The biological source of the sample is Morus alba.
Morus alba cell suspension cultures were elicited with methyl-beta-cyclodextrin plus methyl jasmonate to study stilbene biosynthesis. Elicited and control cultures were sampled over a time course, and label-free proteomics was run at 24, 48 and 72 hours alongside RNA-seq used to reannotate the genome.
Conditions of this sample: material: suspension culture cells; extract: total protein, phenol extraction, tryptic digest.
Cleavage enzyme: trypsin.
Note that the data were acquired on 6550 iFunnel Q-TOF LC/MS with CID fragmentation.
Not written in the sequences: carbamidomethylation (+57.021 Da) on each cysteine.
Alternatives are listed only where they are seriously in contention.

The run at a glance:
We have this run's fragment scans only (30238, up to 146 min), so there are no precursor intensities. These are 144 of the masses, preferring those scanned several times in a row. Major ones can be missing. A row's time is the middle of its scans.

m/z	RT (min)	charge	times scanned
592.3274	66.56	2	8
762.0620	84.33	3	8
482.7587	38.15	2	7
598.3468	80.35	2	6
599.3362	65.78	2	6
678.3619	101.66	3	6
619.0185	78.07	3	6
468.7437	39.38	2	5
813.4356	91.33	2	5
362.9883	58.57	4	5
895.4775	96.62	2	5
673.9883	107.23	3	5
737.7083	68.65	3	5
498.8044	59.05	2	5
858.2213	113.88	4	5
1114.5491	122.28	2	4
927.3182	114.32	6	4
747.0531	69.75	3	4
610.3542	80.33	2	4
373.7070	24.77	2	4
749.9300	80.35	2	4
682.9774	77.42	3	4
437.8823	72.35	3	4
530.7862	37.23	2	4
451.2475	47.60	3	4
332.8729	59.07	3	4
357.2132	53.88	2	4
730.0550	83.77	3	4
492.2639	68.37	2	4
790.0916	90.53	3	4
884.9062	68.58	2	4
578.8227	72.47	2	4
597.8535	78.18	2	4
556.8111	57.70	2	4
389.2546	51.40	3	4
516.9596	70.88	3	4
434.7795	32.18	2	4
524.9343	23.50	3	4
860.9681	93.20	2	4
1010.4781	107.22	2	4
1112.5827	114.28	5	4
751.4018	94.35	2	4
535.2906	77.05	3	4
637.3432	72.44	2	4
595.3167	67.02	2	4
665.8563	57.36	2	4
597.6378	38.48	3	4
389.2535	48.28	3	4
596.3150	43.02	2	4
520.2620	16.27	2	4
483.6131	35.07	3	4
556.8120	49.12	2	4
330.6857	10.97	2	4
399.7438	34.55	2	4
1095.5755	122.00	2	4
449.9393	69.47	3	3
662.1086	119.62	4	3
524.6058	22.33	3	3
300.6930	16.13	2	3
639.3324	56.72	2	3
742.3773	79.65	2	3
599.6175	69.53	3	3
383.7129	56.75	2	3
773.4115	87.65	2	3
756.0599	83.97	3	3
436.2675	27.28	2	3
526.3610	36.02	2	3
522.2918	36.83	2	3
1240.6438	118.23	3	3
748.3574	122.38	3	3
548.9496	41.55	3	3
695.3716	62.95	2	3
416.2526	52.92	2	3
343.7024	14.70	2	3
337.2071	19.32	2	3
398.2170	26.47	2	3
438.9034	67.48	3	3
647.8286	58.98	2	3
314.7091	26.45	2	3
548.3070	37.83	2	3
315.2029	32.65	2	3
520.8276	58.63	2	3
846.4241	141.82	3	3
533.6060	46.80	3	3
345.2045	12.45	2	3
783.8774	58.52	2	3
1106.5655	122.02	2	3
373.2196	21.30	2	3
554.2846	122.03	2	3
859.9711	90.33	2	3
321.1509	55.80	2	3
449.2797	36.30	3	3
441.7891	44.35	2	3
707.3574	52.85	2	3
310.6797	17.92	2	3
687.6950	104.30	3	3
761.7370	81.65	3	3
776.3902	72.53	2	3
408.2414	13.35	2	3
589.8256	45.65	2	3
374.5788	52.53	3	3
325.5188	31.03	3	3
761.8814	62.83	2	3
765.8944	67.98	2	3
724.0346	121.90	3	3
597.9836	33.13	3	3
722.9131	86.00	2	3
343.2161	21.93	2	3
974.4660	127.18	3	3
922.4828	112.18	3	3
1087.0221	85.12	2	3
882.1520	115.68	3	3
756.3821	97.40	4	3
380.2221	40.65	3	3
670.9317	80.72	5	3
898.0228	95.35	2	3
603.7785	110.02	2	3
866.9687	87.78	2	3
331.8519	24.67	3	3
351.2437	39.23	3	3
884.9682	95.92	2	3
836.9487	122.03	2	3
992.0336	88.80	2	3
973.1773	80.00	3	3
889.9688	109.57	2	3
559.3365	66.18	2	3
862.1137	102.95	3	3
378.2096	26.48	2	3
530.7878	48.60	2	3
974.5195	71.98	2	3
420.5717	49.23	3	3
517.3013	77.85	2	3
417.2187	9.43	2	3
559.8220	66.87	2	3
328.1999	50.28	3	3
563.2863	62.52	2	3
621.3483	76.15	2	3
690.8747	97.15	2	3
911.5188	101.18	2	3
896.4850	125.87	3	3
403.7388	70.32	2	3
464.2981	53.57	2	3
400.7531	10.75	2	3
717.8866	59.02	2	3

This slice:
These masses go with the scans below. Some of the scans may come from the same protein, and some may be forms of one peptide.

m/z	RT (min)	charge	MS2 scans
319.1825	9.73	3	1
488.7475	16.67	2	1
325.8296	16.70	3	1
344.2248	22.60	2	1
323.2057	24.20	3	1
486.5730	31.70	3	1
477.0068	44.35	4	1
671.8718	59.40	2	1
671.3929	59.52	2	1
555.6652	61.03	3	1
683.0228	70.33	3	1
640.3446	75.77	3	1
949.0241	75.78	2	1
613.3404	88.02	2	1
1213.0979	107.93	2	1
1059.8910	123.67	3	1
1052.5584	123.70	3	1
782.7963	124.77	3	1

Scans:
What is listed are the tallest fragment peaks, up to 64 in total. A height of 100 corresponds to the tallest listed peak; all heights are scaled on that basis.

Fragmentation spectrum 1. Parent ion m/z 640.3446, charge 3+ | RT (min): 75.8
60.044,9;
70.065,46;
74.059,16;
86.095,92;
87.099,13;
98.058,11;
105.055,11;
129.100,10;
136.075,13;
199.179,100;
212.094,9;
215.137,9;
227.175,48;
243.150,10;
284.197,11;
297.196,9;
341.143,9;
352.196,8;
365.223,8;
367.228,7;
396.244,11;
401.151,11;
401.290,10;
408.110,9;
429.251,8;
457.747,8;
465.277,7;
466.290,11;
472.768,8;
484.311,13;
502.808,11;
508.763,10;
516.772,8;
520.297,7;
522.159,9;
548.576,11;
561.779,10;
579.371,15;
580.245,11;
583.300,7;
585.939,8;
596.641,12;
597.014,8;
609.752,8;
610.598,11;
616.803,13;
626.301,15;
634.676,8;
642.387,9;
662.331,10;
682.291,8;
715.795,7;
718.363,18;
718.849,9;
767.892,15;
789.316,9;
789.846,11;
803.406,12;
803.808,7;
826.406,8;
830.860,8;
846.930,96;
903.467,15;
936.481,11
Match: LISAVIAEADAGGSPSLVAR + a sodium ion in place of a proton (+21.982 Da) (site open) 90%
Protein: Far upstream element-binding protein 3 (L484_026110, W9RG82, Morus notabilis)
Fragment annotation:
60.044,9 <imm(S)>;
70.065,46 <imm(P)>;
74.059,16 <unassigned>;
86.095,92 <imm(L/I)>;
87.099,13 <imm(L/I) iso1>;
98.058,11 <unassigned>;
105.055,11 <unassigned>;
129.100,10 <unassigned>;
136.075,13 <unassigned>;
199.179,100 <a2+>;
212.094,9 <unassigned>;
215.137,9 <unassigned>;
227.175,48 <b2+>;
243.150,10 <unassigned>;
284.197,11 <internal AVI>;
297.196,9 <unassigned>;
341.143,9 <unassigned>;
352.196,8 <unassigned>;
365.223,8 <y7++>;
367.228,7 <b4-H2O+>;
396.244,11 <unassigned>;
401.151,11 <unassigned>;
401.290,10 <unassigned>;
408.110,9 <unassigned>;
429.251,8 <unassigned>;
457.747,8 <y10++>;
465.277,7 <unassigned>;
466.290,11 <unassigned>;
472.768,8 <unassigned>;
484.311,13 <b5+>;
502.808,11 <unassigned>;
508.763,10 <unassigned>;
516.772,8 <unassigned>;
520.297,7 <unassigned>;
522.159,9 <unassigned>;
548.576,11 <unassigned>;
561.779,10 <y12++>;
579.371,15 <unassigned>;
580.245,11 <unassigned>;
583.300,7 <unassigned>;
585.939,8 <unassigned>;
596.641,12 <unassigned>;
597.014,8 <unassigned>;
609.752,8 <unassigned>;
610.598,11 <unassigned>;
616.803,13 <unassigned>;
626.301,15 <y13++>;
634.676,8 <p-NH3+++>;
642.387,9 <y6+>;
662.331,10 <unassigned>;
682.291,8 <unassigned>;
715.795,7 <unassigned>;
718.363,18 <y15++>;
718.849,9 <unassigned>;
767.892,15 <y16++>;
789.316,9 <unassigned>;
789.846,11 <unassigned>;
803.406,12 <y17++>;
803.808,7 <unassigned>;
826.406,8 <unassigned>;
830.860,8 <unassigned>;
846.930,96 <y18++>;
903.467,15 <y19++>;
936.481,11 <unassigned>

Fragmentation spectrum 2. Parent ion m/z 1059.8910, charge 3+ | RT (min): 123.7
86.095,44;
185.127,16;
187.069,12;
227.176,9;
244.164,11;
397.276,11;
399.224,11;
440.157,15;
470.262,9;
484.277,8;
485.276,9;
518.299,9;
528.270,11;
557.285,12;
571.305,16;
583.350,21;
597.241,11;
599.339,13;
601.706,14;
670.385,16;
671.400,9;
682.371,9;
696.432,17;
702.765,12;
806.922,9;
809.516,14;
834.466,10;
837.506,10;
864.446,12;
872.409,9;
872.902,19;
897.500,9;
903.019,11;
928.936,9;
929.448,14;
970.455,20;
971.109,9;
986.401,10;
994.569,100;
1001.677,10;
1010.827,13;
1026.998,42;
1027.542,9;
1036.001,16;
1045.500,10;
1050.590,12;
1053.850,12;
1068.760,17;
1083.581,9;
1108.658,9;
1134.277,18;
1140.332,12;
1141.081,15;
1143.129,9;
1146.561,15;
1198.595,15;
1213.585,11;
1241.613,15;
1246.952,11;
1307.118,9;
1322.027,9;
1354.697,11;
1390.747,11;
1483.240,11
Match: IVADALISDCSQSVFDLITLPGGIPGAANLK plus a sodium ion in place of a proton (+21.982 Da), site not determined 40%
Protein: DJ-1/PfpI domain-containing protein (L484_018673, W9S9W0, Morus notabilis), if the peptide is right
Fragment annotation:
86.095,44 <imm(L/I)>;
185.127,16 <unassigned>;
187.069,12 <unassigned>;
227.176,9 <unassigned>;
244.164,11 <unassigned>;
397.276,11 <unassigned>;
399.224,11 <b4+>;
440.157,15 <unassigned>;
470.262,9 <b5+>;
484.277,8 <unassigned>;
485.276,9 <unassigned>;
518.299,9 <unassigned>;
528.270,11 <unassigned>;
557.285,12 <unassigned>;
571.305,16 <unassigned>;
583.350,21 <b6+>;
597.241,11 <unassigned>;
599.339,13 <unassigned>;
601.706,14 <unassigned>;
670.385,16 <y7+>;
671.400,9 <unassigned>;
682.371,9 <unassigned>;
696.432,17 <b7+>;
702.765,12 <unassigned>;
806.922,9 <unassigned>;
809.516,14 <unassigned>;
834.466,10 <unassigned>;
837.506,10 <unassigned>;
864.446,12 <unassigned>;
872.409,9 <unassigned>;
872.902,19 <unassigned>;
897.500,9 <y10+>;
903.019,11 <unassigned>;
928.936,9 <unassigned>;
929.448,14 <unassigned>;
970.455,20 <unassigned>;
971.109,9 <unassigned>;
986.401,10 <unassigned>;
994.569,100 <y11+>;
1001.677,10 <unassigned>;
1010.827,13 <unassigned>;
1026.998,42 <unassigned>;
1027.542,9 <unassigned>;
1036.001,16 <unassigned>;
1045.500,10 <unassigned>;
1050.590,12 <unassigned>;
1053.850,12 <unassigned>;
1068.760,17 <unassigned>;
1083.581,9 <unassigned>;
1108.658,9 <unassigned>;
1134.277,18 <unassigned>;
1140.332,12 <unassigned>;
1141.081,15 <unassigned>;
1143.129,9 <unassigned>;
1146.561,15 <unassigned>;
1198.595,15 <unassigned>;
1213.585,11 <unassigned>;
1241.613,15 <y24++>;
1246.952,11 <unassigned>;
1307.118,9 <unassigned>;
1322.027,9 <unassigned>;
1354.697,11 <y26++>;
1390.747,11 <unassigned>;
1483.240,11 <y29++>

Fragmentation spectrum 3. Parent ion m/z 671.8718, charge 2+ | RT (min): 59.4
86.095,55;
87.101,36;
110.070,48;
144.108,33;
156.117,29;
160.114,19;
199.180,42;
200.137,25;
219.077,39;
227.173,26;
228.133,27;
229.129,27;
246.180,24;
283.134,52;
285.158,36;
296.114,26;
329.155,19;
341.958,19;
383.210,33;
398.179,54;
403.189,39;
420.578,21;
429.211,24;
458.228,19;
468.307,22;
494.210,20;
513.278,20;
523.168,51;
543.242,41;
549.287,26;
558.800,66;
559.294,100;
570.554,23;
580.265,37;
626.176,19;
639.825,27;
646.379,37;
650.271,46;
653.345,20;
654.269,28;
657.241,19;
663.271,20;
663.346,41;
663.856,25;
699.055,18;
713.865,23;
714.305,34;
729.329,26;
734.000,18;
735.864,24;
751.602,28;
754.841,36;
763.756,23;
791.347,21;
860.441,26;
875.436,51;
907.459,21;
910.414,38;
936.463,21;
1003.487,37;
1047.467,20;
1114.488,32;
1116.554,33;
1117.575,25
Match: LLLQDTFHEVK 90%
Protein: GBF-interacting protein 1 N-terminal domain-containing protein (L484_004857, W9QMQ8, Morus notabilis)
Fragment annotation:
86.095,55 <imm(L/I)>;
87.101,36 <unassigned>;
110.070,48 <imm(H)>;
144.108,33 <unassigned>;
156.117,29 <unassigned>;
160.114,19 <unassigned>;
199.180,42 <a2+>;
200.137,25 <unassigned>;
219.077,39 <unassigned>;
227.173,26 <b2+>;
228.133,27 <unassigned>;
229.129,27 <unassigned>;
246.180,24 <y2+>;
283.134,52 <unassigned>;
285.158,36 <unassigned>;
296.114,26 <unassigned>;
329.155,19 <unassigned>;
341.958,19 <unassigned>;
383.210,33 <unassigned>;
398.179,54 <unassigned>;
403.189,39 <unassigned>;
420.578,21 <unassigned>;
429.211,24 <y7-H2O++>;
458.228,19 <unassigned>;
468.307,22 <unassigned>;
494.210,20 <unassigned>;
513.278,20 <unassigned>;
523.168,51 <unassigned>;
543.242,41 <unassigned>;
549.287,26 <b9++>;
558.800,66 <unassigned>;
559.294,100 <unassigned>;
570.554,23 <unassigned>;
580.265,37 <unassigned>;
626.176,19 <unassigned>;
639.825,27 <unassigned>;
646.379,37 <unassigned>;
650.271,46 <unassigned>;
653.345,20 <unassigned>;
654.269,28 <unassigned>;
657.241,19 <unassigned>;
663.271,20 <unassigned>;
663.346,41 <p-NH3++>;
663.856,25 <unassigned>;
699.055,18 <unassigned>;
713.865,23 <unassigned>;
714.305,34 <unassigned>;
729.329,26 <unassigned>;
734.000,18 <unassigned>;
735.864,24 <unassigned>;
751.602,28 <unassigned>;
754.841,36 <unassigned>;
763.756,23 <unassigned>;
791.347,21 <unassigned>;
860.441,26 <unassigned>;
875.436,51 <y7+>;
907.459,21 <unassigned>;
910.414,38 <unassigned>;
936.463,21 <unassigned>;
1003.487,37 <y8+>;
1047.467,20 <unassigned>;
1114.488,32 <unassigned>;
1116.554,33 <y9+>;
1117.575,25 <unassigned>

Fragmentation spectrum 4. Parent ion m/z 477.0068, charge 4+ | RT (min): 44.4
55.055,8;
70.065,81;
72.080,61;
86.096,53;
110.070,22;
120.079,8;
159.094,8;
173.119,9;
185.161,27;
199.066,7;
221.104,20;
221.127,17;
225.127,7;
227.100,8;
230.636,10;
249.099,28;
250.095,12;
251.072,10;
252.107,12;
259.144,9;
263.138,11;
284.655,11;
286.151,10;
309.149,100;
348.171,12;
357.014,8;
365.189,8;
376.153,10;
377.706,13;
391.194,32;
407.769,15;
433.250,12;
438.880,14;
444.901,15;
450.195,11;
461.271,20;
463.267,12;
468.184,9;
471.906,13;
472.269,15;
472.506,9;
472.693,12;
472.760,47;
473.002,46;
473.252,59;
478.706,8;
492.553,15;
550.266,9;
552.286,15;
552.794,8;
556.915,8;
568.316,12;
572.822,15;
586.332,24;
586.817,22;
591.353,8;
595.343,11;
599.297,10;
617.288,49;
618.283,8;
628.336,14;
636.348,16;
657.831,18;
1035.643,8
Match: QHVILPNHIHVPESER 90%
Protein: GBF-interacting protein 1 N-terminal domain-containing protein (L484_004857, W9QMQ8, Morus notabilis)
Fragment annotation:
55.055,8 <unassigned>;
70.065,81 <imm(P)>;
72.080,61 <imm(V)>;
86.096,53 <imm(L/I)>;
110.070,22 <imm(H)>;
120.079,8 <unassigned>;
159.094,8 <unassigned>;
173.119,9 <unassigned>;
185.161,27 <unassigned>;
199.066,7 <unassigned>;
221.104,20 <unassigned>;
221.127,17 <unassigned>;
225.127,7 <unassigned>;
227.100,8 <unassigned>;
230.636,10 <b4-H2O++>;
249.099,28 <b2-NH3+>;
250.095,12 <unassigned>;
251.072,10 <unassigned>;
252.107,12 <y4-NH3++>;
259.144,9 <unassigned>;
263.138,11 <unassigned>;
284.655,11 <unassigned>;
286.151,10 <y2-H2O+>;
309.149,100 <y5++>;
348.171,12 <b3-NH3+>;
357.014,8 <unassigned>;
365.189,8 <b3+>;
376.153,10 <unassigned>;
377.706,13 <unassigned>;
391.194,32 <y3+>;
407.769,15 <unassigned>;
433.250,12 <unassigned>;
438.880,14 <unassigned>;
444.901,15 <unassigned>;
450.195,11 <unassigned>;
461.271,20 <unassigned>;
463.267,12 <unassigned>;
468.184,9 <unassigned>;
471.906,13 <unassigned>;
472.269,15 <unassigned>;
472.506,9 <p-H2O++++>;
472.693,12 <unassigned>;
472.760,47 <p-NH3++++>;
473.002,46 <unassigned>;
473.252,59 <unassigned>;
478.706,8 <unassigned>;
492.553,15 <unassigned>;
550.266,9 <unassigned>;
552.286,15 <y9++>;
552.794,8 <unassigned>;
556.915,8 <unassigned>;
568.316,12 <unassigned>;
572.822,15 <unassigned>;
586.332,24 <b10-H2O++>;
586.817,22 <b10-NH3++>;
591.353,8 <b5+>;
595.343,11 <b10++>;
599.297,10 <unassigned>;
617.288,49 <y5+>;
618.283,8 <unassigned>;
628.336,14 <unassigned>;
636.348,16 <b11-NH3++>;
657.831,18 <y11++>;
1035.643,8 <unassigned>

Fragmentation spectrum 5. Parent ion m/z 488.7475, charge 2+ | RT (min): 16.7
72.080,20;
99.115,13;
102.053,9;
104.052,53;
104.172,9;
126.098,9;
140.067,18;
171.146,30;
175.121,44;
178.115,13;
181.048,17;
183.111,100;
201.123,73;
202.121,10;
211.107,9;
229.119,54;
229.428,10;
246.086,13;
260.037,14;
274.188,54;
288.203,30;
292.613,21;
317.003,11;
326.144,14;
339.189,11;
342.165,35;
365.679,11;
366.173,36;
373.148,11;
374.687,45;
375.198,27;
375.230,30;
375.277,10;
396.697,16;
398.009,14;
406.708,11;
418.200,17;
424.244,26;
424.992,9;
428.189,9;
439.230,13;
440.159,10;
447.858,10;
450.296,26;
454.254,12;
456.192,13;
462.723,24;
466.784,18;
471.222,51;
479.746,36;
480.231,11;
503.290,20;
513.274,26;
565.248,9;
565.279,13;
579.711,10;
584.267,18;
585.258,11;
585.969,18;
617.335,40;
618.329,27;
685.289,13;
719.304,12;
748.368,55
Match: EVMNQTVR 99%
Protein: Far upstream element-binding protein 3 (L484_026110, W9RG82, Morus notabilis)
Fragment annotation:
72.080,20 <imm(V)>;
99.115,13 <unassigned>;
102.053,9 <unassigned>;
104.052,53 <imm(M)>;
104.172,9 <unassigned>;
126.098,9 <unassigned>;
140.067,18 <unassigned>;
171.146,30 <unassigned>;
175.121,44 <y1+>;
178.115,13 <unassigned>;
181.048,17 <unassigned>;
183.111,100 <unassigned>;
201.123,73 <a2+>;
202.121,10 <unassigned>;
211.107,9 <b2-H2O+>;
229.119,54 <b2+>;
229.428,10 <unassigned>;
246.086,13 <unassigned>;
260.037,14 <unassigned>;
274.188,54 <y2+>;
288.203,30 <unassigned>;
292.613,21 <unassigned>;
317.003,11 <unassigned>;
326.144,14 <unassigned>;
339.189,11 <unassigned>;
342.165,35 <unassigned>;
365.679,11 <unassigned>;
366.173,36 <y6-NH3++>;
373.148,11 <unassigned>;
374.687,45 <y6++>;
375.198,27 <unassigned>;
375.230,30 <y3+>;
375.277,10 <unassigned>;
396.697,16 <unassigned>;
398.009,14 <unassigned>;
406.708,11 <unassigned>;
418.200,17 <unassigned>;
424.244,26 <unassigned>;
424.992,9 <unassigned>;
428.189,9 <unassigned>;
439.230,13 <unassigned>;
440.159,10 <unassigned>;
447.858,10 <unassigned>;
450.296,26 <unassigned>;
454.254,12 <unassigned>;
456.192,13 <b4-H2O+>;
462.723,24 <unassigned>;
466.784,18 <unassigned>;
471.222,51 <unassigned>;
479.746,36 <p-H2O++>;
480.231,11 <p-NH3++>;
503.290,20 <y4+>;
513.274,26 <unassigned>;
565.248,9 <unassigned>;
565.279,13 <unassigned>;
579.711,10 <unassigned>;
584.267,18 <unassigned>;
585.258,11 <unassigned>;
585.969,18 <unassigned>;
617.335,40 <y5+>;
618.329,27 <unassigned>;
685.289,13 <b6-H2O+>;
719.304,12 <unassigned>;
748.368,55 <y6+>

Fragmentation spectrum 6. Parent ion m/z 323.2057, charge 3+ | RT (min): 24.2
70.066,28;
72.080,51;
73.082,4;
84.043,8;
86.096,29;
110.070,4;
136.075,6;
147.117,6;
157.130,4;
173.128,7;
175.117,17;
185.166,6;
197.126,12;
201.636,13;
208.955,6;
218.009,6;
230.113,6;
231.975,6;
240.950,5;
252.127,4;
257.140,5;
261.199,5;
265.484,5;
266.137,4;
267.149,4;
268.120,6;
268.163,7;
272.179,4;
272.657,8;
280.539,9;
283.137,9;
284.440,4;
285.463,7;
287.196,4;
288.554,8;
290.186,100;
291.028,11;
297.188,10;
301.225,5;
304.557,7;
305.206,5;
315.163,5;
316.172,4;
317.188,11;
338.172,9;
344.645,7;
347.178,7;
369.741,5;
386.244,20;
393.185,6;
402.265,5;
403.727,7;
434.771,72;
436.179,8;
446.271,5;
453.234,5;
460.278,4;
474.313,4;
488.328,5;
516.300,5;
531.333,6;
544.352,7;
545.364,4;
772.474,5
Match: VPGAVGAIKR 85%
Protein: GBF-interacting protein 1 N-terminal domain-containing protein (L484_004857, W9QMQ8, Morus notabilis)
Fragment annotation:
70.066,28 <imm(P)>;
72.080,51 <imm(V)>;
73.082,4 <imm(V) iso1>;
84.043,8 <unassigned>;
86.096,29 <imm(L/I)>;
110.070,4 <unassigned>;
136.075,6 <unassigned>;
147.117,6 <unassigned>;
157.130,4 <unassigned>;
173.128,7 <unassigned>;
175.117,17 <y1+>;
185.166,6 <unassigned>;
197.126,12 <b2+>;
201.636,13 <unassigned>;
208.955,6 <unassigned>;
218.009,6 <unassigned>;
230.113,6 <unassigned>;
231.975,6 <unassigned>;
240.950,5 <unassigned>;
252.127,4 <unassigned>;
257.140,5 <unassigned>;
261.199,5 <unassigned>;
265.484,5 <unassigned>;
266.137,4 <unassigned>;
267.149,4 <unassigned>;
268.120,6 <unassigned>;
268.163,7 <unassigned>;
272.179,4 <unassigned>;
272.657,8 <unassigned>;
280.539,9 <unassigned>;
283.137,9 <unassigned>;
284.440,4 <unassigned>;
285.463,7 <unassigned>;
287.196,4 <unassigned>;
288.554,8 <unassigned>;
290.186,100 <unassigned>;
291.028,11 <unassigned>;
297.188,10 <unassigned>;
301.225,5 <unassigned>;
304.557,7 <unassigned>;
305.206,5 <unassigned>;
315.163,5 <unassigned>;
316.172,4 <unassigned>;
317.188,11 <unassigned>;
338.172,9 <unassigned>;
344.645,7 <unassigned>;
347.178,7 <unassigned>;
369.741,5 <unassigned>;
386.244,20 <y8++>;
393.185,6 <unassigned>;
402.265,5 <unassigned>;
403.727,7 <unassigned>;
434.771,72 <y9++>;
436.179,8 <unassigned>;
446.271,5 <unassigned>;
453.234,5 <unassigned>;
460.278,4 <unassigned>;
474.313,4 <unassigned>;
488.328,5 <unassigned>;
516.300,5 <unassigned>;
531.333,6 <unassigned>;
544.352,7 <y5+>;
545.364,4 <unassigned>;
772.474,5 <unassigned>

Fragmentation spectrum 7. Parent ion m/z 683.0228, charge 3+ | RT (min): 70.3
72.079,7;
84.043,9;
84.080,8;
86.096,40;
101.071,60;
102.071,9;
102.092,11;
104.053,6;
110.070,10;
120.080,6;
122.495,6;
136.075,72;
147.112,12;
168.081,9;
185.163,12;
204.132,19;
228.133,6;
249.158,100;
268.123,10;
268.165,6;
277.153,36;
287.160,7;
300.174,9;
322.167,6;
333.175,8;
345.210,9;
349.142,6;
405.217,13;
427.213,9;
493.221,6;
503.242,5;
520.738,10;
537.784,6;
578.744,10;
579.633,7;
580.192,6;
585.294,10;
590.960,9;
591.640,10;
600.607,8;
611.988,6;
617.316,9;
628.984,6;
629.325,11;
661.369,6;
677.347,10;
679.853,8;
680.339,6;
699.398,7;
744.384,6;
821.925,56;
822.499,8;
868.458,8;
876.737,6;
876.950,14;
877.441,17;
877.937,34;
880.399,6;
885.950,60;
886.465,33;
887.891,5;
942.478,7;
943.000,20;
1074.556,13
Match: YLQGVQFHPESIITTEGK 90%
Protein: anthranilate synthase (L484_019289, W9RRJ0, Morus notabilis)
Fragment annotation:
72.079,7 <imm(V)>;
84.043,9 <imm(E-H2O)>;
84.080,8 <imm(K-NH3)>;
86.096,40 <imm(L/I)>;
101.071,60 <imm(Q)>;
102.071,9 <unassigned>;
102.092,11 <unassigned>;
104.053,6 <unassigned>;
110.070,10 <imm(H)>;
120.080,6 <imm(F)>;
122.495,6 <unassigned>;
136.075,72 <imm(Y)>;
147.112,12 <y1+>;
168.081,9 <unassigned>;
185.163,12 <unassigned>;
204.132,19 <y2+>;
228.133,6 <internal VQ>;
249.158,100 <a2+>;
268.123,10 <unassigned>;
268.165,6 <unassigned>;
277.153,36 <b2+>;
287.160,7 <unassigned>;
300.174,9 <unassigned>;
322.167,6 <unassigned>;
333.175,8 <y3+>;
345.210,9 <unassigned>;
349.142,6 <unassigned>;
405.217,13 <b3+>;
427.213,9 <unassigned>;
493.221,6 <unassigned>;
503.242,5 <unassigned>;
520.738,10 <unassigned>;
537.784,6 <y10++>;
578.744,10 <unassigned>;
579.633,7 <unassigned>;
580.192,6 <unassigned>;
585.294,10 <unassigned>;
590.960,9 <unassigned>;
591.640,10 <unassigned>;
600.607,8 <unassigned>;
611.988,6 <unassigned>;
617.316,9 <unassigned>;
628.984,6 <unassigned>;
629.325,11 <unassigned>;
661.369,6 <unassigned>;
677.347,10 <p-NH3+++>;
679.853,8 <y12++>;
680.339,6 <unassigned>;
699.398,7 <unassigned>;
744.384,6 <unassigned>;
821.925,56 <y15++>;
822.499,8 <unassigned>;
868.458,8 <unassigned>;
876.737,6 <unassigned>;
876.950,14 <y16-H2O++>;
877.441,17 <y16-NH3++>;
877.937,34 <y16-NH3++ iso1>;
880.399,6 <unassigned>;
885.950,60 <y16++>;
886.465,33 <unassigned>;
887.891,5 <unassigned>;
942.478,7 <y17++>;
943.000,20 <unassigned>;
1074.556,13 <y10+>

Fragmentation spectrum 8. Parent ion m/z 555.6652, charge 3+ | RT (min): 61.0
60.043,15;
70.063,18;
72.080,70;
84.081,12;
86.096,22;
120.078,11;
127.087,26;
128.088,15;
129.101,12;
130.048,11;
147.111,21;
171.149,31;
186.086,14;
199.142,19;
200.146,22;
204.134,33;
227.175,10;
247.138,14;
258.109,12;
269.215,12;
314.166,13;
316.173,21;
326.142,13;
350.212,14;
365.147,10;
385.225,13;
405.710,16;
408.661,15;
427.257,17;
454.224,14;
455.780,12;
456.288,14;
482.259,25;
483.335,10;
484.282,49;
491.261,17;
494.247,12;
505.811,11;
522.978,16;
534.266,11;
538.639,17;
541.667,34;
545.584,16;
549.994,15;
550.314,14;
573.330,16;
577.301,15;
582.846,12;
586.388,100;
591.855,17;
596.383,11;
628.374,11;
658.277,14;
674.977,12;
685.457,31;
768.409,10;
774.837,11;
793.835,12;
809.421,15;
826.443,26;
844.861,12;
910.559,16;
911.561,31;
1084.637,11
Match: RVEVPNNK(carb)VGVLIGK 90%
Protein: Far upstream element-binding protein 3 (L484_026110, W9RG82, Morus notabilis)
Fragment annotation:
60.043,15 <unassigned>;
70.063,18 <imm(P)>;
72.080,70 <imm(V)>;
84.081,12 <imm(K-NH3)>;
86.096,22 <imm(L/I)>;
120.078,11 <b2-NH3++>;
127.087,26 <unassigned>;
128.088,15 <unassigned>;
129.101,12 <y1-H2O+>;
130.048,11 <unassigned>;
147.111,21 <y1+>;
171.149,31 <unassigned>;
186.086,14 <unassigned>;
199.142,19 <unassigned>;
200.146,22 <unassigned>;
204.134,33 <y2+>;
227.175,10 <unassigned>;
247.138,14 <unassigned>;
258.109,12 <unassigned>;
269.215,12 <unassigned>;
314.166,13 <unassigned>;
316.173,21 <unassigned>;
326.142,13 <internal PNN>;
350.212,14 <unassigned>;
365.147,10 <unassigned>;
385.225,13 <b3+>;
405.710,16 <unassigned>;
408.661,15 <unassigned>;
427.257,17 <unassigned>;
454.224,14 <unassigned>;
455.780,12 <unassigned>;
456.288,14 <a4+>;
482.259,25 <b8-NH3++>;
483.335,10 <unassigned>;
484.282,49 <b4+>;
491.261,17 <unassigned>;
494.247,12 <unassigned>;
505.811,11 <unassigned>;
522.978,16 <unassigned>;
534.266,11 <unassigned>;
538.639,17 <unassigned>;
541.667,34 <unassigned>;
545.584,16 <unassigned>;
549.994,15 <p-NH3+++>;
550.314,14 <unassigned>;
573.330,16 <unassigned>;
577.301,15 <unassigned>;
582.846,12 <y11-NH3++>;
586.388,100 <y6+>;
591.855,17 <unassigned>;
596.383,11 <unassigned>;
628.374,11 <unassigned>;
658.277,14 <unassigned>;
674.977,12 <unassigned>;
685.457,31 <y7+>;
768.409,10 <unassigned>;
774.837,11 <unassigned>;
793.835,12 <unassigned>;
809.421,15 <b7+>;
826.443,26 <unassigned>;
844.861,12 <unassigned>;
910.559,16 <unassigned>;
911.561,31 <unassigned>;
1084.637,11 <y10+>

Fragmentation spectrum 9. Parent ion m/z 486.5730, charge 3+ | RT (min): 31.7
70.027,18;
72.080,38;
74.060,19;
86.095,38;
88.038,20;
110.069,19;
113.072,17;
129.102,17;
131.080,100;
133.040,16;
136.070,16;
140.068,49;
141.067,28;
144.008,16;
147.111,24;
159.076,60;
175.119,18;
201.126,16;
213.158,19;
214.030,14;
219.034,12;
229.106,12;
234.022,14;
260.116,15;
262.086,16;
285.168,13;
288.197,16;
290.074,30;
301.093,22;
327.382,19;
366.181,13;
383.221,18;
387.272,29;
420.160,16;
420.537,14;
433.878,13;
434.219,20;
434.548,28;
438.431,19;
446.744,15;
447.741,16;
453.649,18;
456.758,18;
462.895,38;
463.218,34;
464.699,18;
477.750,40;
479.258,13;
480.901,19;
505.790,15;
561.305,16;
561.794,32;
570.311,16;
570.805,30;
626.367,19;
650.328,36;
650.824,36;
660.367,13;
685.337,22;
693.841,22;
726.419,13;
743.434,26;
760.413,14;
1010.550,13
Match: ASCEVNATLHVEK 98%
Protein: GBF-interacting protein 1 N-terminal domain-containing protein (L484_004857, W9QMQ8, Morus notabilis)
Fragment annotation:
70.027,18 <unassigned>;
72.080,38 <imm(V)>;
74.060,19 <y1++>;
86.095,38 <imm(L/I)>;
88.038,20 <unassigned>;
110.069,19 <imm(H)>;
113.072,17 <unassigned>;
129.102,17 <y1-H2O+>;
131.080,100 <a2+>;
133.040,16 <unassigned>;
136.070,16 <unassigned>;
140.068,49 <unassigned>;
141.067,28 <b2-H2O+>;
144.008,16 <unassigned>;
147.111,24 <y1+>;
159.076,60 <b2+>;
175.119,18 <unassigned>;
201.126,16 <unassigned>;
213.158,19 <unassigned>;
214.030,14 <unassigned>;
219.034,12 <unassigned>;
229.106,12 <unassigned>;
234.022,14 <unassigned>;
260.116,15 <unassigned>;
262.086,16 <unassigned>;
285.168,13 <unassigned>;
288.197,16 <unassigned>;
290.074,30 <unassigned>;
301.093,22 <b3-H2O+>;
327.382,19 <unassigned>;
366.181,13 <internal HVE>;
383.221,18 <unassigned>;
387.272,29 <unassigned>;
420.160,16 <unassigned>;
420.537,14 <unassigned>;
433.878,13 <unassigned>;
434.219,20 <unassigned>;
434.548,28 <unassigned>;
438.431,19 <unassigned>;
446.744,15 <unassigned>;
447.741,16 <y8-NH3++>;
453.649,18 <unassigned>;
456.758,18 <unassigned>;
462.895,38 <y12+++>;
463.218,34 <unassigned>;
464.699,18 <unassigned>;
477.750,40 <unassigned>;
479.258,13 <unassigned>;
480.901,19 <p-NH3+++>;
505.790,15 <y9++>;
561.305,16 <y10-H2O++>;
561.794,32 <y10-NH3++>;
570.311,16 <y10++>;
570.805,30 <unassigned>;
626.367,19 <unassigned>;
650.328,36 <y11++>;
650.824,36 <y11++ iso1>;
660.367,13 <unassigned>;
685.337,22 <y12-NH3++>;
693.841,22 <y12++>;
726.419,13 <y6+>;
743.434,26 <unassigned>;
760.413,14 <unassigned>;
1010.550,13 <y9+>

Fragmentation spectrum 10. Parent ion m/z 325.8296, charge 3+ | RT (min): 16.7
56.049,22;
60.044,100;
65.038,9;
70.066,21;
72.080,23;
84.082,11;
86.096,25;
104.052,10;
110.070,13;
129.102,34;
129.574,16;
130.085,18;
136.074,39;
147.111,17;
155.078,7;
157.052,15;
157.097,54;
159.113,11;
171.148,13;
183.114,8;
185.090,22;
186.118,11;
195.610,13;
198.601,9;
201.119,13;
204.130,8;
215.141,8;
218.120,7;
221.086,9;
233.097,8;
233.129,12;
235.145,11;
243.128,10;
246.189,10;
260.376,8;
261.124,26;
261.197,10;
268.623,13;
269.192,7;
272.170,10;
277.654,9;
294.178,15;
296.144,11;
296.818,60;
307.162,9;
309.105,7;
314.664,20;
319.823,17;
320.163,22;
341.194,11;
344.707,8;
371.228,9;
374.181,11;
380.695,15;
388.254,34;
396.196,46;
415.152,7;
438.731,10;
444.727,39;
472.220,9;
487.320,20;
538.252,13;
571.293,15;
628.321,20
Match: SPYGVMHGK 99%
Protein: anthranilate synthase (L484_019289, W9RRJ0, Morus notabilis)
Fragment annotation:
56.049,22 <unassigned>;
60.044,100 <a1+>;
65.038,9 <unassigned>;
70.066,21 <imm(P)>;
72.080,23 <imm(V)>;
84.082,11 <imm(K-NH3)>;
86.096,25 <unassigned>;
104.052,10 <imm(M)>;
110.070,13 <imm(H)>;
129.102,34 <y1-H2O+>;
129.574,16 <unassigned>;
130.085,18 <y1-NH3+>;
136.074,39 <imm(Y)>;
147.111,17 <y1+>;
155.078,7 <unassigned>;
157.052,15 <unassigned>;
157.097,54 <a2+>;
159.113,11 <unassigned>;
171.148,13 <unassigned>;
183.114,8 <unassigned>;
185.090,22 <b2+>;
186.118,11 <unassigned>;
195.610,13 <unassigned>;
198.601,9 <unassigned>;
201.119,13 <unassigned>;
204.130,8 <y2+>;
215.141,8 <unassigned>;
218.120,7 <unassigned>;
221.086,9 <unassigned>;
233.097,8 <unassigned>;
233.129,12 <internal PY-CO>;
235.145,11 <unassigned>;
243.128,10 <unassigned>;
246.189,10 <unassigned>;
260.376,8 <unassigned>;
261.124,26 <internal PY>;
261.197,10 <unassigned>;
268.623,13 <unassigned>;
269.192,7 <unassigned>;
272.170,10 <unassigned>;
277.654,9 <unassigned>;
294.178,15 <unassigned>;
296.144,11 <unassigned>;
296.818,60 <y8+++>;
307.162,9 <unassigned>;
309.105,7 <unassigned>;
314.664,20 <y6++>;
319.823,17 <p-H2O+++>;
320.163,22 <a3+>;
341.194,11 <y3+>;
344.707,8 <unassigned>;
371.228,9 <unassigned>;
374.181,11 <unassigned>;
380.695,15 <unassigned>;
388.254,34 <unassigned>;
396.196,46 <y7++>;
415.152,7 <unassigned>;
438.731,10 <unassigned>;
444.727,39 <y8++>;
472.220,9 <unassigned>;
487.320,20 <unassigned>;
538.252,13 <unassigned>;
571.293,15 <y5+>;
628.321,20 <y6+>

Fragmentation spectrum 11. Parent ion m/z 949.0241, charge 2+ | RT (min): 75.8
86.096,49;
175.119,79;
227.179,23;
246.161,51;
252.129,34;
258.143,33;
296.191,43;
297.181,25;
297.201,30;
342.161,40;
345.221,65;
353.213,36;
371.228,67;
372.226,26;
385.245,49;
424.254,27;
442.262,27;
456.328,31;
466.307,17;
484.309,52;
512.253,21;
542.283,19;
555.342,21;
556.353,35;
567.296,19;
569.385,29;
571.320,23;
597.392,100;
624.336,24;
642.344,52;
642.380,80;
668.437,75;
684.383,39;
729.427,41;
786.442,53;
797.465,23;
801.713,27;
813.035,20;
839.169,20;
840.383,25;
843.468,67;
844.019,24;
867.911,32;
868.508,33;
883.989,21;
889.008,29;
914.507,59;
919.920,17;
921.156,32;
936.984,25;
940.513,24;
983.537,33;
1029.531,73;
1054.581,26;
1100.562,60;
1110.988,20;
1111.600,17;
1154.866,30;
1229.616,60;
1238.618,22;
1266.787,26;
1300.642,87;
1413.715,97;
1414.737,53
Match: LISAVIAEADAGGSPSLVAR 99%
Protein: Far upstream element-binding protein 3 (L484_026110, W9RG82, Morus notabilis)
Fragment annotation:
86.096,49 <imm(L/I)>;
175.119,79 <y1+>;
227.179,23 <b2+>;
246.161,51 <unassigned>;
252.129,34 <unassigned>;
258.143,33 <internal SAV>;
296.191,43 <unassigned>;
297.181,25 <unassigned>;
297.201,30 <unassigned>;
342.161,40 <unassigned>;
345.221,65 <y3+>;
353.213,36 <unassigned>;
371.228,67 <internal ISAV>;
372.226,26 <unassigned>;
385.245,49 <b4+>;
424.254,27 <unassigned>;
442.262,27 <unassigned>;
456.328,31 <unassigned>;
466.307,17 <b5-H2O+>;
484.309,52 <b5+>;
512.253,21 <unassigned>;
542.283,19 <y12-NH3++>;
555.342,21 <unassigned>;
556.353,35 <unassigned>;
567.296,19 <unassigned>;
569.385,29 <unassigned>;
571.320,23 <unassigned>;
597.392,100 <b6+>;
624.336,24 <unassigned>;
642.344,52 <unassigned>;
642.380,80 <unassigned>;
668.437,75 <b7+>;
684.383,39 <unassigned>;
729.427,41 <y7+>;
786.442,53 <y8+>;
797.465,23 <b8+>;
801.713,27 <unassigned>;
813.035,20 <unassigned>;
839.169,20 <unassigned>;
840.383,25 <unassigned>;
843.468,67 <y9+>;
844.019,24 <unassigned>;
867.911,32 <unassigned>;
868.508,33 <b9+>;
883.989,21 <unassigned>;
889.008,29 <unassigned>;
914.507,59 <y10+>;
919.920,17 <unassigned>;
921.156,32 <unassigned>;
936.984,25 <unassigned>;
940.513,24 <p-NH3++>;
983.537,33 <b10+>;
1029.531,73 <y11+>;
1054.581,26 <b11+>;
1100.562,60 <y12+>;
1110.988,20 <unassigned>;
1111.600,17 <b12+>;
1154.866,30 <unassigned>;
1229.616,60 <y13+>;
1238.618,22 <unassigned>;
1266.787,26 <unassigned>;
1300.642,87 <y14+>;
1413.715,97 <y15+>;
1414.737,53 <unassigned>

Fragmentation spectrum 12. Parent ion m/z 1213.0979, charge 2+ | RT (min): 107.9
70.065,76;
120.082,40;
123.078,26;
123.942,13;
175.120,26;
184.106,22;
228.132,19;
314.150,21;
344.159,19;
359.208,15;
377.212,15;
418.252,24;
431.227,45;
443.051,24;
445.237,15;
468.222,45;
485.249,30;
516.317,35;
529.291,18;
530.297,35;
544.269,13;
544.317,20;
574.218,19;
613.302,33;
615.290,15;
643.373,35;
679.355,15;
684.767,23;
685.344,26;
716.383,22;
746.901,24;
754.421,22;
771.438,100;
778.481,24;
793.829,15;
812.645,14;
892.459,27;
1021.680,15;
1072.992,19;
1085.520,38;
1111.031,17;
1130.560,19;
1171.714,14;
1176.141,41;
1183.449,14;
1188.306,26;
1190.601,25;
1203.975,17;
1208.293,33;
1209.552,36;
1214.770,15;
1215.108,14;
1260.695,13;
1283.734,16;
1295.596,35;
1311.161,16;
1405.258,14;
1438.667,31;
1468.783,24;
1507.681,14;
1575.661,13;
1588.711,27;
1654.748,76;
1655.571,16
Match: LPSFVVQPFDPTSYYAQFYR 90%
Protein: GBF-interacting protein 1 N-terminal domain-containing protein (L484_004857, W9QMQ8, Morus notabilis)
Fragment annotation:
70.065,76 <imm(P)>;
120.082,40 <imm(F)>;
123.078,26 <unassigned>;
123.942,13 <unassigned>;
175.120,26 <y1+>;
184.106,22 <unassigned>;
228.132,19 <unassigned>;
314.150,21 <unassigned>;
344.159,19 <unassigned>;
359.208,15 <unassigned>;
377.212,15 <unassigned>;
418.252,24 <unassigned>;
431.227,45 <internal PSFV>;
443.051,24 <unassigned>;
445.237,15 <b4+>;
468.222,45 <y3-NH3+>;
485.249,30 <y3+>;
516.317,35 <a5+>;
529.291,18 <unassigned>;
530.297,35 <internal PSFVV>;
544.269,13 <unassigned>;
544.317,20 <b5+>;
574.218,19 <unassigned>;
613.302,33 <y4+>;
615.290,15 <unassigned>;
643.373,35 <b6+>;
679.355,15 <unassigned>;
684.767,23 <unassigned>;
685.344,26 <unassigned>;
716.383,22 <unassigned>;
746.901,24 <unassigned>;
754.421,22 <b7-NH3+>;
771.438,100 <b7+>;
778.481,24 <unassigned>;
793.829,15 <unassigned>;
812.645,14 <unassigned>;
892.459,27 <unassigned>;
1021.680,15 <unassigned>;
1072.992,19 <unassigned>;
1085.520,38 <unassigned>;
1111.031,17 <unassigned>;
1130.560,19 <unassigned>;
1171.714,14 <unassigned>;
1176.141,41 <unassigned>;
1183.449,14 <unassigned>;
1188.306,26 <unassigned>;
1190.601,25 <unassigned>;
1203.975,17 <unassigned>;
1208.293,33 <unassigned>;
1209.552,36 <unassigned>;
1214.770,15 <unassigned>;
1215.108,14 <unassigned>;
1260.695,13 <unassigned>;
1283.734,16 <unassigned>;
1295.596,35 <y10+>;
1311.161,16 <unassigned>;
1405.258,14 <unassigned>;
1438.667,31 <unassigned>;
1468.783,24 <unassigned>;
1507.681,14 <unassigned>;
1575.661,13 <unassigned>;
1588.711,27 <unassigned>;
1654.748,76 <y13+>;
1655.571,16 <unassigned>

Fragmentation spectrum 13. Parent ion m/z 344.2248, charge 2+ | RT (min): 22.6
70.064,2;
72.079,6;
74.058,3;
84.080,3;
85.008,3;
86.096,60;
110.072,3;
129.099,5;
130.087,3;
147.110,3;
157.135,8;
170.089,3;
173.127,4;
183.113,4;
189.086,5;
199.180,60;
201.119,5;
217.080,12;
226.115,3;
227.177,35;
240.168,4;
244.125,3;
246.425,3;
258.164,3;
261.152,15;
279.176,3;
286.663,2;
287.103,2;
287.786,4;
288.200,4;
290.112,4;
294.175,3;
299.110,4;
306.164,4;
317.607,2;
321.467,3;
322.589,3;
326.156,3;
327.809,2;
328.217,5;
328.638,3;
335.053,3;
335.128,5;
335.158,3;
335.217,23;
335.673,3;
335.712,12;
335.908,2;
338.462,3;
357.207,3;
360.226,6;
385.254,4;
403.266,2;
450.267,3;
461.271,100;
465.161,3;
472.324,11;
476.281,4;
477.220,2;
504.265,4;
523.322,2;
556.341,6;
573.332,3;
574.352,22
Match: LLTVGGK 90%
Protein: Ras-related protein RABC2a (L484_022582, W9RGG6, Morus notabilis)
Fragment annotation:
70.064,2 <unassigned>;
72.079,6 <imm(V)>;
74.058,3 <imm(T)>;
84.080,3 <imm(K-NH3)>;
85.008,3 <unassigned>;
86.096,60 <imm(L/I)>;
110.072,3 <unassigned>;
129.099,5 <unassigned>;
130.087,3 <y1-NH3+>;
147.110,3 <y1+>;
157.135,8 <unassigned>;
170.089,3 <unassigned>;
173.127,4 <unassigned>;
183.113,4 <unassigned>;
189.086,5 <unassigned>;
199.180,60 <a2+>;
201.119,5 <unassigned>;
217.080,12 <unassigned>;
226.115,3 <unassigned>;
227.177,35 <b2+>;
240.168,4 <unassigned>;
244.125,3 <y3-NH3+>;
246.425,3 <unassigned>;
258.164,3 <unassigned>;
261.152,15 <y3+>;
279.176,3 <unassigned>;
286.663,2 <unassigned>;
287.103,2 <unassigned>;
287.786,4 <unassigned>;
288.200,4 <unassigned>;
290.112,4 <unassigned>;
294.175,3 <unassigned>;
299.110,4 <unassigned>;
306.164,4 <unassigned>;
317.607,2 <unassigned>;
321.467,3 <unassigned>;
322.589,3 <unassigned>;
326.156,3 <unassigned>;
327.809,2 <unassigned>;
328.217,5 <b3+>;
328.638,3 <unassigned>;
335.053,3 <unassigned>;
335.128,5 <unassigned>;
335.158,3 <unassigned>;
335.217,23 <p-H2O++>;
335.673,3 <unassigned>;
335.712,12 <p-NH3++>;
335.908,2 <unassigned>;
338.462,3 <unassigned>;
357.207,3 <unassigned>;
360.226,6 <y4+>;
385.254,4 <unassigned>;
403.266,2 <unassigned>;
450.267,3 <unassigned>;
461.271,100 <y5+>;
465.161,3 <unassigned>;
472.324,11 <unassigned>;
476.281,4 <unassigned>;
477.220,2 <unassigned>;
504.265,4 <unassigned>;
523.322,2 <b6-H2O+>;
556.341,6 <y6-H2O+>;
573.332,3 <unassigned>;
574.352,22 <y6+>

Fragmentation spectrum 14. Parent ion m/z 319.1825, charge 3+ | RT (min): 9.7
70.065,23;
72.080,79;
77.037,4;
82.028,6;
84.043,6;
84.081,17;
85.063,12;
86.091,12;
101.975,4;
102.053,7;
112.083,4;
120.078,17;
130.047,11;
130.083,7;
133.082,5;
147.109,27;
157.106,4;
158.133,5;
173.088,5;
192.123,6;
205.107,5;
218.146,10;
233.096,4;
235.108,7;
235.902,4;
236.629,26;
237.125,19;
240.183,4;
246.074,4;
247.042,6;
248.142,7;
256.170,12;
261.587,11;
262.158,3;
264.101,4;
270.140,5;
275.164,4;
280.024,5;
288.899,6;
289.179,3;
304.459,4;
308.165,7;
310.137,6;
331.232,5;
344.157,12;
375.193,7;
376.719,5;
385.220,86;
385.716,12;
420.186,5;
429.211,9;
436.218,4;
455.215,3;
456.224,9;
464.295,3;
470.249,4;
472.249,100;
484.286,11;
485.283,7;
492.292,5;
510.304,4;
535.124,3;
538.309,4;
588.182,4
Relative to scan 8, the neutral mass is about 709.45 Da lighter. Recurring here: that scan's b3+ and b4+. Shifted by that mass: scan 8's y10+ to 375.193 (y3+ here).
Match: RVEVPNNK 80%
Protein: Far upstream element-binding protein 3 (L484_026110, W9RG82, Morus notabilis), if the peptide is right
Fragment annotation:
70.065,23 <imm(P)>;
72.080,79 <imm(V)>;
77.037,4 <unassigned>;
82.028,6 <unassigned>;
84.043,6 <imm(E-H2O)>;
84.081,17 <imm(K-NH3)>;
85.063,12 <unassigned>;
86.091,12 <unassigned>;
101.975,4 <unassigned>;
102.053,7 <imm(E)>;
112.083,4 <unassigned>;
120.078,17 <b2-NH3++>;
130.047,11 <unassigned>;
130.083,7 <unassigned>;
133.082,5 <unassigned>;
147.109,27 <unassigned>;
157.106,4 <unassigned>;
158.133,5 <unassigned>;
173.088,5 <unassigned>;
192.123,6 <unassigned>;
205.107,5 <unassigned>;
218.146,10 <unassigned>;
233.096,4 <unassigned>;
235.108,7 <unassigned>;
235.902,4 <unassigned>;
236.629,26 <y4++>;
237.125,19 <unassigned>;
240.183,4 <unassigned>;
246.074,4 <unassigned>;
247.042,6 <unassigned>;
248.142,7 <unassigned>;
256.170,12 <unassigned>;
261.587,11 <unassigned>;
262.158,3 <unassigned>;
264.101,4 <unassigned>;
270.140,5 <unassigned>;
275.164,4 <unassigned>;
280.024,5 <unassigned>;
288.899,6 <unassigned>;
289.179,3 <unassigned>;
304.459,4 <unassigned>;
308.165,7 <unassigned>;
310.137,6 <unassigned>;
331.232,5 <unassigned>;
344.157,12 <unassigned>;
375.193,7 <y3+>;
376.719,5 <unassigned>;
385.220,86 <b3+>;
385.716,12 <unassigned>;
420.186,5 <unassigned>;
429.211,9 <unassigned>;
436.218,4 <unassigned>;
455.215,3 <unassigned>;
456.224,9 <unassigned>;
464.295,3 <unassigned>;
470.249,4 <unassigned>;
472.249,100 <y4+>;
484.286,11 <b4+>;
485.283,7 <unassigned>;
492.292,5 <unassigned>;
510.304,4 <unassigned>;
535.124,3 <unassigned>;
538.309,4 <unassigned>;
588.182,4 <unassigned>

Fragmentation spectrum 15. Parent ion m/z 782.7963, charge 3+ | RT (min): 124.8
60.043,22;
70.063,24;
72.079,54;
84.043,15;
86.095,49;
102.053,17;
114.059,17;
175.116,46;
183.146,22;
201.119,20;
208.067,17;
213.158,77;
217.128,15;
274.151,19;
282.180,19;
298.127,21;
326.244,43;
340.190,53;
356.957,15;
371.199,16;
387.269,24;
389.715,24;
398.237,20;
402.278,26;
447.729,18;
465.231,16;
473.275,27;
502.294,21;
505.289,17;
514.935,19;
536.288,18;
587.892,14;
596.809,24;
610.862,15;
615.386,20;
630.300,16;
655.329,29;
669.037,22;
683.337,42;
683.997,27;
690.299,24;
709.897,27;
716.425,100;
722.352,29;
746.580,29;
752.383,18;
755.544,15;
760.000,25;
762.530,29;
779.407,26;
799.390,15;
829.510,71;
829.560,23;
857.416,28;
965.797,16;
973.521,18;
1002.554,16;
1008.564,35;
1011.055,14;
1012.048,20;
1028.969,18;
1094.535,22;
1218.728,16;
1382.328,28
Match: VLLPIANGTEPIEAVITIDVLR 90%
Protein: DJ-1/PfpI domain-containing protein (L484_018673, W9S9W0, Morus notabilis)
Fragment annotation:
60.043,22 <unassigned>;
70.063,24 <imm(P)>;
72.079,54 <imm(V)>;
84.043,15 <imm(E-H2O)>;
86.095,49 <imm(L/I)>;
102.053,17 <imm(E)>;
114.059,17 <unassigned>;
175.116,46 <y1+>;
183.146,22 <unassigned>;
201.119,20 <unassigned>;
208.067,17 <unassigned>;
213.158,77 <b2+>;
217.128,15 <unassigned>;
274.151,19 <unassigned>;
282.180,19 <internal PIA>;
298.127,21 <unassigned>;
326.244,43 <b3+>;
340.190,53 <unassigned>;
356.957,15 <unassigned>;
371.199,16 <unassigned>;
387.269,24 <y3+>;
389.715,24 <unassigned>;
398.237,20 <unassigned>;
402.278,26 <unassigned>;
447.729,18 <unassigned>;
465.231,16 <unassigned>;
473.275,27 <unassigned>;
502.294,21 <y4+>;
505.289,17 <unassigned>;
514.935,19 <unassigned>;
536.288,18 <unassigned>;
587.892,14 <unassigned>;
596.809,24 <unassigned>;
610.862,15 <unassigned>;
615.386,20 <y5+>;
630.300,16 <unassigned>;
655.329,29 <unassigned>;
669.037,22 <unassigned>;
683.337,42 <unassigned>;
683.997,27 <unassigned>;
690.299,24 <unassigned>;
709.897,27 <unassigned>;
716.425,100 <y6+>;
722.352,29 <unassigned>;
746.580,29 <unassigned>;
752.383,18 <unassigned>;
755.544,15 <unassigned>;
760.000,25 <unassigned>;
762.530,29 <unassigned>;
779.407,26 <unassigned>;
799.390,15 <unassigned>;
829.510,71 <y7+>;
829.560,23 <unassigned>;
857.416,28 <unassigned>;
965.797,16 <unassigned>;
973.521,18 <unassigned>;
1002.554,16 <y19-NH3++>;
1008.564,35 <b10+>;
1011.055,14 <y19++>;
1012.048,20 <unassigned>;
1028.969,18 <unassigned>;
1094.535,22 <unassigned>;
1218.728,16 <unassigned>;
1382.328,28 <unassigned>

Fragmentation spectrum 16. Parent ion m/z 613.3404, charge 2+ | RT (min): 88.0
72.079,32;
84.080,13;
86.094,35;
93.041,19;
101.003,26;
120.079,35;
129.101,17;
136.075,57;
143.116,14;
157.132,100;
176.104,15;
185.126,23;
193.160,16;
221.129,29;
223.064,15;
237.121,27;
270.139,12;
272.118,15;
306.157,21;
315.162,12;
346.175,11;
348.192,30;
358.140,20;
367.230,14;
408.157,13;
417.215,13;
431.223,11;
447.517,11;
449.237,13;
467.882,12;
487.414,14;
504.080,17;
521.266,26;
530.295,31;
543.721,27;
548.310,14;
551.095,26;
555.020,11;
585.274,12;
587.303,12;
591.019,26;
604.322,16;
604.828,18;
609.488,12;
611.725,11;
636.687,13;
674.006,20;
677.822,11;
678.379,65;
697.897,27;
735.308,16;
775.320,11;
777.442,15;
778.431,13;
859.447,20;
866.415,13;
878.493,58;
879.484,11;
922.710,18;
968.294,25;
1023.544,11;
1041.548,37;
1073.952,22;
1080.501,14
Match: AIYTVGFWIR 90%
Protein: Gamma carbonic anhydrase 1 (L484_026755, W9SCY1, Morus notabilis)
Fragment annotation:
72.079,32 <imm(V)>;
84.080,13 <unassigned>;
86.094,35 <imm(L/I)>;
93.041,19 <unassigned>;
101.003,26 <unassigned>;
120.079,35 <imm(F)>;
129.101,17 <unassigned>;
136.075,57 <imm(Y)>;
143.116,14 <unassigned>;
157.132,100 <a2+>;
176.104,15 <unassigned>;
185.126,23 <b2+>;
193.160,16 <unassigned>;
221.129,29 <unassigned>;
223.064,15 <unassigned>;
237.121,27 <unassigned>;
270.139,12 <unassigned>;
272.118,15 <unassigned>;
306.157,21 <unassigned>;
315.162,12 <unassigned>;
346.175,11 <unassigned>;
348.192,30 <b3+>;
358.140,20 <unassigned>;
367.230,14 <unassigned>;
408.157,13 <unassigned>;
417.215,13 <unassigned>;
431.223,11 <b4-H2O+>;
447.517,11 <unassigned>;
449.237,13 <b4+>;
467.882,12 <unassigned>;
487.414,14 <unassigned>;
504.080,17 <unassigned>;
521.266,26 <unassigned>;
530.295,31 <b5-H2O+>;
543.721,27 <unassigned>;
548.310,14 <b5+>;
551.095,26 <unassigned>;
555.020,11 <unassigned>;
585.274,12 <unassigned>;
587.303,12 <unassigned>;
591.019,26 <unassigned>;
604.322,16 <y4-NH3+>;
604.828,18 <p-NH3++>;
609.488,12 <unassigned>;
611.725,11 <unassigned>;
636.687,13 <unassigned>;
674.006,20 <unassigned>;
677.822,11 <unassigned>;
678.379,65 <y5+>;
697.897,27 <unassigned>;
735.308,16 <unassigned>;
775.320,11 <unassigned>;
777.442,15 <y6+>;
778.431,13 <unassigned>;
859.447,20 <unassigned>;
866.415,13 <unassigned>;
878.493,58 <y7+>;
879.484,11 <unassigned>;
922.710,18 <unassigned>;
968.294,25 <unassigned>;
1023.544,11 <y8-H2O+>;
1041.548,37 <y8+>;
1073.952,22 <unassigned>;
1080.501,14 <unassigned>

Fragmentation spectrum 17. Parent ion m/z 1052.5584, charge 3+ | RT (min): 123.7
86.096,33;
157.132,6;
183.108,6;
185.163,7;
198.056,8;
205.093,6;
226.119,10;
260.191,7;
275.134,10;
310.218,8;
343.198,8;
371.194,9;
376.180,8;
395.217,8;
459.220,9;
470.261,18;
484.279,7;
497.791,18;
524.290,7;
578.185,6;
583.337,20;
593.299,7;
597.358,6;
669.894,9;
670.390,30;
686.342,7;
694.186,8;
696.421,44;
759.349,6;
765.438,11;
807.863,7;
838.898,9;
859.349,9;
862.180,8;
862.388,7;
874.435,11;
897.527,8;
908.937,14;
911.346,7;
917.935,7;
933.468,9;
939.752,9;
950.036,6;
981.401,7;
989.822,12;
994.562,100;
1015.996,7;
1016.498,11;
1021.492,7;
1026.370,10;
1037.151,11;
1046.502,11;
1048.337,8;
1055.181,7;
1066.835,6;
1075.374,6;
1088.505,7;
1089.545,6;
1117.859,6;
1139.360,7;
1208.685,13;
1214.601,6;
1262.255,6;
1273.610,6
Match: IVADALISDCSQSVFDLITLPGGIPGAANLK 90%
Protein: DJ-1/PfpI domain-containing protein (L484_018673, W9S9W0, Morus notabilis)
Fragment annotation:
86.096,33 <imm(L/I)>;
157.132,6 <unassigned>;
183.108,6 <unassigned>;
185.163,7 <a2+>;
198.056,8 <unassigned>;
205.093,6 <unassigned>;
226.119,10 <internal PGA>;
260.191,7 <unassigned>;
275.134,10 <unassigned>;
310.218,8 <unassigned>;
343.198,8 <unassigned>;
371.194,9 <internal ADAL>;
376.180,8 <unassigned>;
395.217,8 <unassigned>;
459.220,9 <unassigned>;
470.261,18 <b5+>;
484.279,7 <unassigned>;
497.791,18 <y11++>;
524.290,7 <unassigned>;
578.185,6 <unassigned>;
583.337,20 <b6+>;
593.299,7 <unassigned>;
597.358,6 <unassigned>;
669.894,9 <unassigned>;
670.390,30 <y7+>;
686.342,7 <unassigned>;
694.186,8 <unassigned>;
696.421,44 <b7+>;
759.349,6 <unassigned>;
765.438,11 <b8-H2O+>;
807.863,7 <unassigned>;
838.898,9 <unassigned>;
859.349,9 <unassigned>;
862.180,8 <unassigned>;
862.388,7 <unassigned>;
874.435,11 <unassigned>;
897.527,8 <y10+>;
908.937,14 <unassigned>;
911.346,7 <unassigned>;
917.935,7 <unassigned>;
933.468,9 <unassigned>;
939.752,9 <unassigned>;
950.036,6 <unassigned>;
981.401,7 <unassigned>;
989.822,12 <unassigned>;
994.562,100 <y11+>;
1015.996,7 <unassigned>;
1016.498,11 <unassigned>;
1021.492,7 <unassigned>;
1026.370,10 <unassigned>;
1037.151,11 <unassigned>;
1046.502,11 <unassigned>;
1048.337,8 <unassigned>;
1055.181,7 <unassigned>;
1066.835,6 <unassigned>;
1075.374,6 <unassigned>;
1088.505,7 <unassigned>;
1089.545,6 <unassigned>;
1117.859,6 <unassigned>;
1139.360,7 <unassigned>;
1208.685,13 <y13+>;
1214.601,6 <unassigned>;
1262.255,6 <unassigned>;
1273.610,6 <b12+>

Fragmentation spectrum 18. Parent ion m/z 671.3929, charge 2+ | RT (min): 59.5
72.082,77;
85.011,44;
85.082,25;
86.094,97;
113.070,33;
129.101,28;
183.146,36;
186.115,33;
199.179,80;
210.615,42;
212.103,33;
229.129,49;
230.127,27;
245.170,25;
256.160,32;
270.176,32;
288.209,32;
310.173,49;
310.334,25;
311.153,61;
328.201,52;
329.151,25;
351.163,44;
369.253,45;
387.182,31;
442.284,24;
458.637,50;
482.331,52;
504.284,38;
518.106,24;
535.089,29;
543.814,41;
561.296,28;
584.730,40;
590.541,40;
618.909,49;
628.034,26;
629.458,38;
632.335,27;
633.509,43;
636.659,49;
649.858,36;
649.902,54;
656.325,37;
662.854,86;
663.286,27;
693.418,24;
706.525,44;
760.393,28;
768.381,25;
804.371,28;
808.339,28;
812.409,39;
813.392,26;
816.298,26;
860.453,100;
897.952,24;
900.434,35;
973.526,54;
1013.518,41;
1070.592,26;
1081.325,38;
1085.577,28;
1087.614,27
Match: VGVLIGK(carb)AGDTIR 90%
Protein: Far upstream element-binding protein 3 (L484_026110, W9RG82, Morus notabilis)
Fragment annotation:
72.082,77 <imm(V)>;
85.011,44 <unassigned>;
85.082,25 <unassigned>;
86.094,97 <imm(L/I)>;
113.070,33 <unassigned>;
129.101,28 <a2+>;
183.146,36 <unassigned>;
186.115,33 <unassigned>;
199.179,80 <unassigned>;
210.615,42 <unassigned>;
212.103,33 <unassigned>;
229.129,49 <unassigned>;
230.127,27 <unassigned>;
245.170,25 <unassigned>;
256.160,32 <b3+>;
270.176,32 <unassigned>;
288.209,32 <y2+>;
310.173,49 <unassigned>;
310.334,25 <unassigned>;
311.153,61 <unassigned>;
328.201,52 <unassigned>;
329.151,25 <unassigned>;
351.163,44 <unassigned>;
369.253,45 <b4+>;
387.182,31 <internal GDTI>;
442.284,24 <unassigned>;
458.637,50 <unassigned>;
482.331,52 <b5+>;
504.284,38 <y4+>;
518.106,24 <unassigned>;
535.089,29 <unassigned>;
543.814,41 <y10++>;
561.296,28 <y5+>;
584.730,40 <unassigned>;
590.541,40 <unassigned>;
618.909,49 <unassigned>;
628.034,26 <unassigned>;
629.458,38 <unassigned>;
632.335,27 <y6+>;
633.509,43 <unassigned>;
636.659,49 <unassigned>;
649.858,36 <unassigned>;
649.902,54 <unassigned>;
656.325,37 <unassigned>;
662.854,86 <unassigned>;
663.286,27 <unassigned>;
693.418,24 <b7-NH3+>;
706.525,44 <unassigned>;
760.393,28 <unassigned>;
768.381,25 <unassigned>;
804.371,28 <unassigned>;
808.339,28 <unassigned>;
812.409,39 <unassigned>;
813.392,26 <unassigned>;
816.298,26 <unassigned>;
860.453,100 <y8+>;
897.952,24 <unassigned>;
900.434,35 <unassigned>;
973.526,54 <y9+>;
1013.518,41 <unassigned>;
1070.592,26 <unassigned>;
1081.325,38 <unassigned>;
1085.577,28 <unassigned>;
1087.614,27 <unassigned>

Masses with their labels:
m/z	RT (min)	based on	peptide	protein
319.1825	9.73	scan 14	RVEVPNNK (uncertain)	Far upstream element-binding protein 3 (W9RG82), if the peptide is right
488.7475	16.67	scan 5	EVMNQTVR	Far upstream element-binding protein 3 (W9RG82)
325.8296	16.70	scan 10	SPYGVMHGK	anthranilate synthase (W9RRJ0)
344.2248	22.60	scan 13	LLTVGGK	Ras-related protein RABC2a (W9RGG6)
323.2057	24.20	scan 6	VPGAVGAIKR	GBF-interacting protein 1 N-terminal domain-containing protein (W9QMQ8)
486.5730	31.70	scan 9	ASCEVNATLHVEK	GBF-interacting protein 1 N-terminal domain-containing protein (W9QMQ8)
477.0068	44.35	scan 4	QHVILPNHIHVPESER	GBF-interacting protein 1 N-terminal domain-containing protein (W9QMQ8)
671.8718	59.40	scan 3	LLLQDTFHEVK	GBF-interacting protein 1 N-terminal domain-containing protein (W9QMQ8)
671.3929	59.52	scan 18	VGVLIGK(carb)AGDTIR	Far upstream element-binding protein 3 (W9RG82)
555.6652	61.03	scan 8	RVEVPNNK(carb)VGVLIGK	Far upstream element-binding protein 3 (W9RG82)
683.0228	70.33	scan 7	YLQGVQFHPESIITTEGK	anthranilate synthase (W9RRJ0)
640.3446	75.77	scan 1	LISAVIAEADAGGSPSLVAR and a sodium ion in place of a proton (+21.982 Da), position not fixed by the fragments	Far upstream element-binding protein 3 (W9RG82)
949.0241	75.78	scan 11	LISAVIAEADAGGSPSLVAR	Far upstream element-binding protein 3 (W9RG82)
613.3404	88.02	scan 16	AIYTVGFWIR	Gamma carbonic anhydrase 1 (W9SCY1)
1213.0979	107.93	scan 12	LPSFVVQPFDPTSYYAQFYR	GBF-interacting protein 1 N-terminal domain-containing protein (W9QMQ8)
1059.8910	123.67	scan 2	IVADALISDCSQSVFDLITLPGGIPGAANLK and a sodium ion in place of a proton (+21.982 Da), position not fixed by the fragments (only a guess)	DJ-1/PfpI domain-containing protein (W9S9W0), if the peptide is right
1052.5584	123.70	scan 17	IVADALISDCSQSVFDLITLPGGIPGAANLK	DJ-1/PfpI domain-containing protein (W9S9W0)
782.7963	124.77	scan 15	VLLPIANGTEPIEAVITIDVLR	DJ-1/PfpI domain-containing protein (W9S9W0)

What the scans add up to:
- Scans 1, 5, 8, 11 and 18: 4 peptides of Far upstream element-binding protein 3 (L484_026110, W9RG82, Morus notabilis). These scans cover residues 176-196, 238-257 and 338-345 of its 761 residues. Scan 14 may belong here too.
- Scans 3, 4, 6, 9 and 12: 5 peptides of GBF-interacting protein 1 N-terminal domain-containing protein (L484_004857, W9QMQ8, Morus notabilis). These scans cover residues 51-61, 251-260, 266-278, 418-433 and 577-596 of its 651 residues.
- Scans 7 and 10: 2 peptides of anthranilate synthase (L484_019289, W9RRJ0, Morus notabilis). These scans cover residues 166-174 and 237-254 of its 273 residues.
- Scans 15 and 17: 2 peptides of DJ-1/PfpI domain-containing protein (L484_018673, W9S9W0, Morus notabilis). These scans cover residues 8-29 and 54-84 of its 395 residues. Scan 2 may belong here too.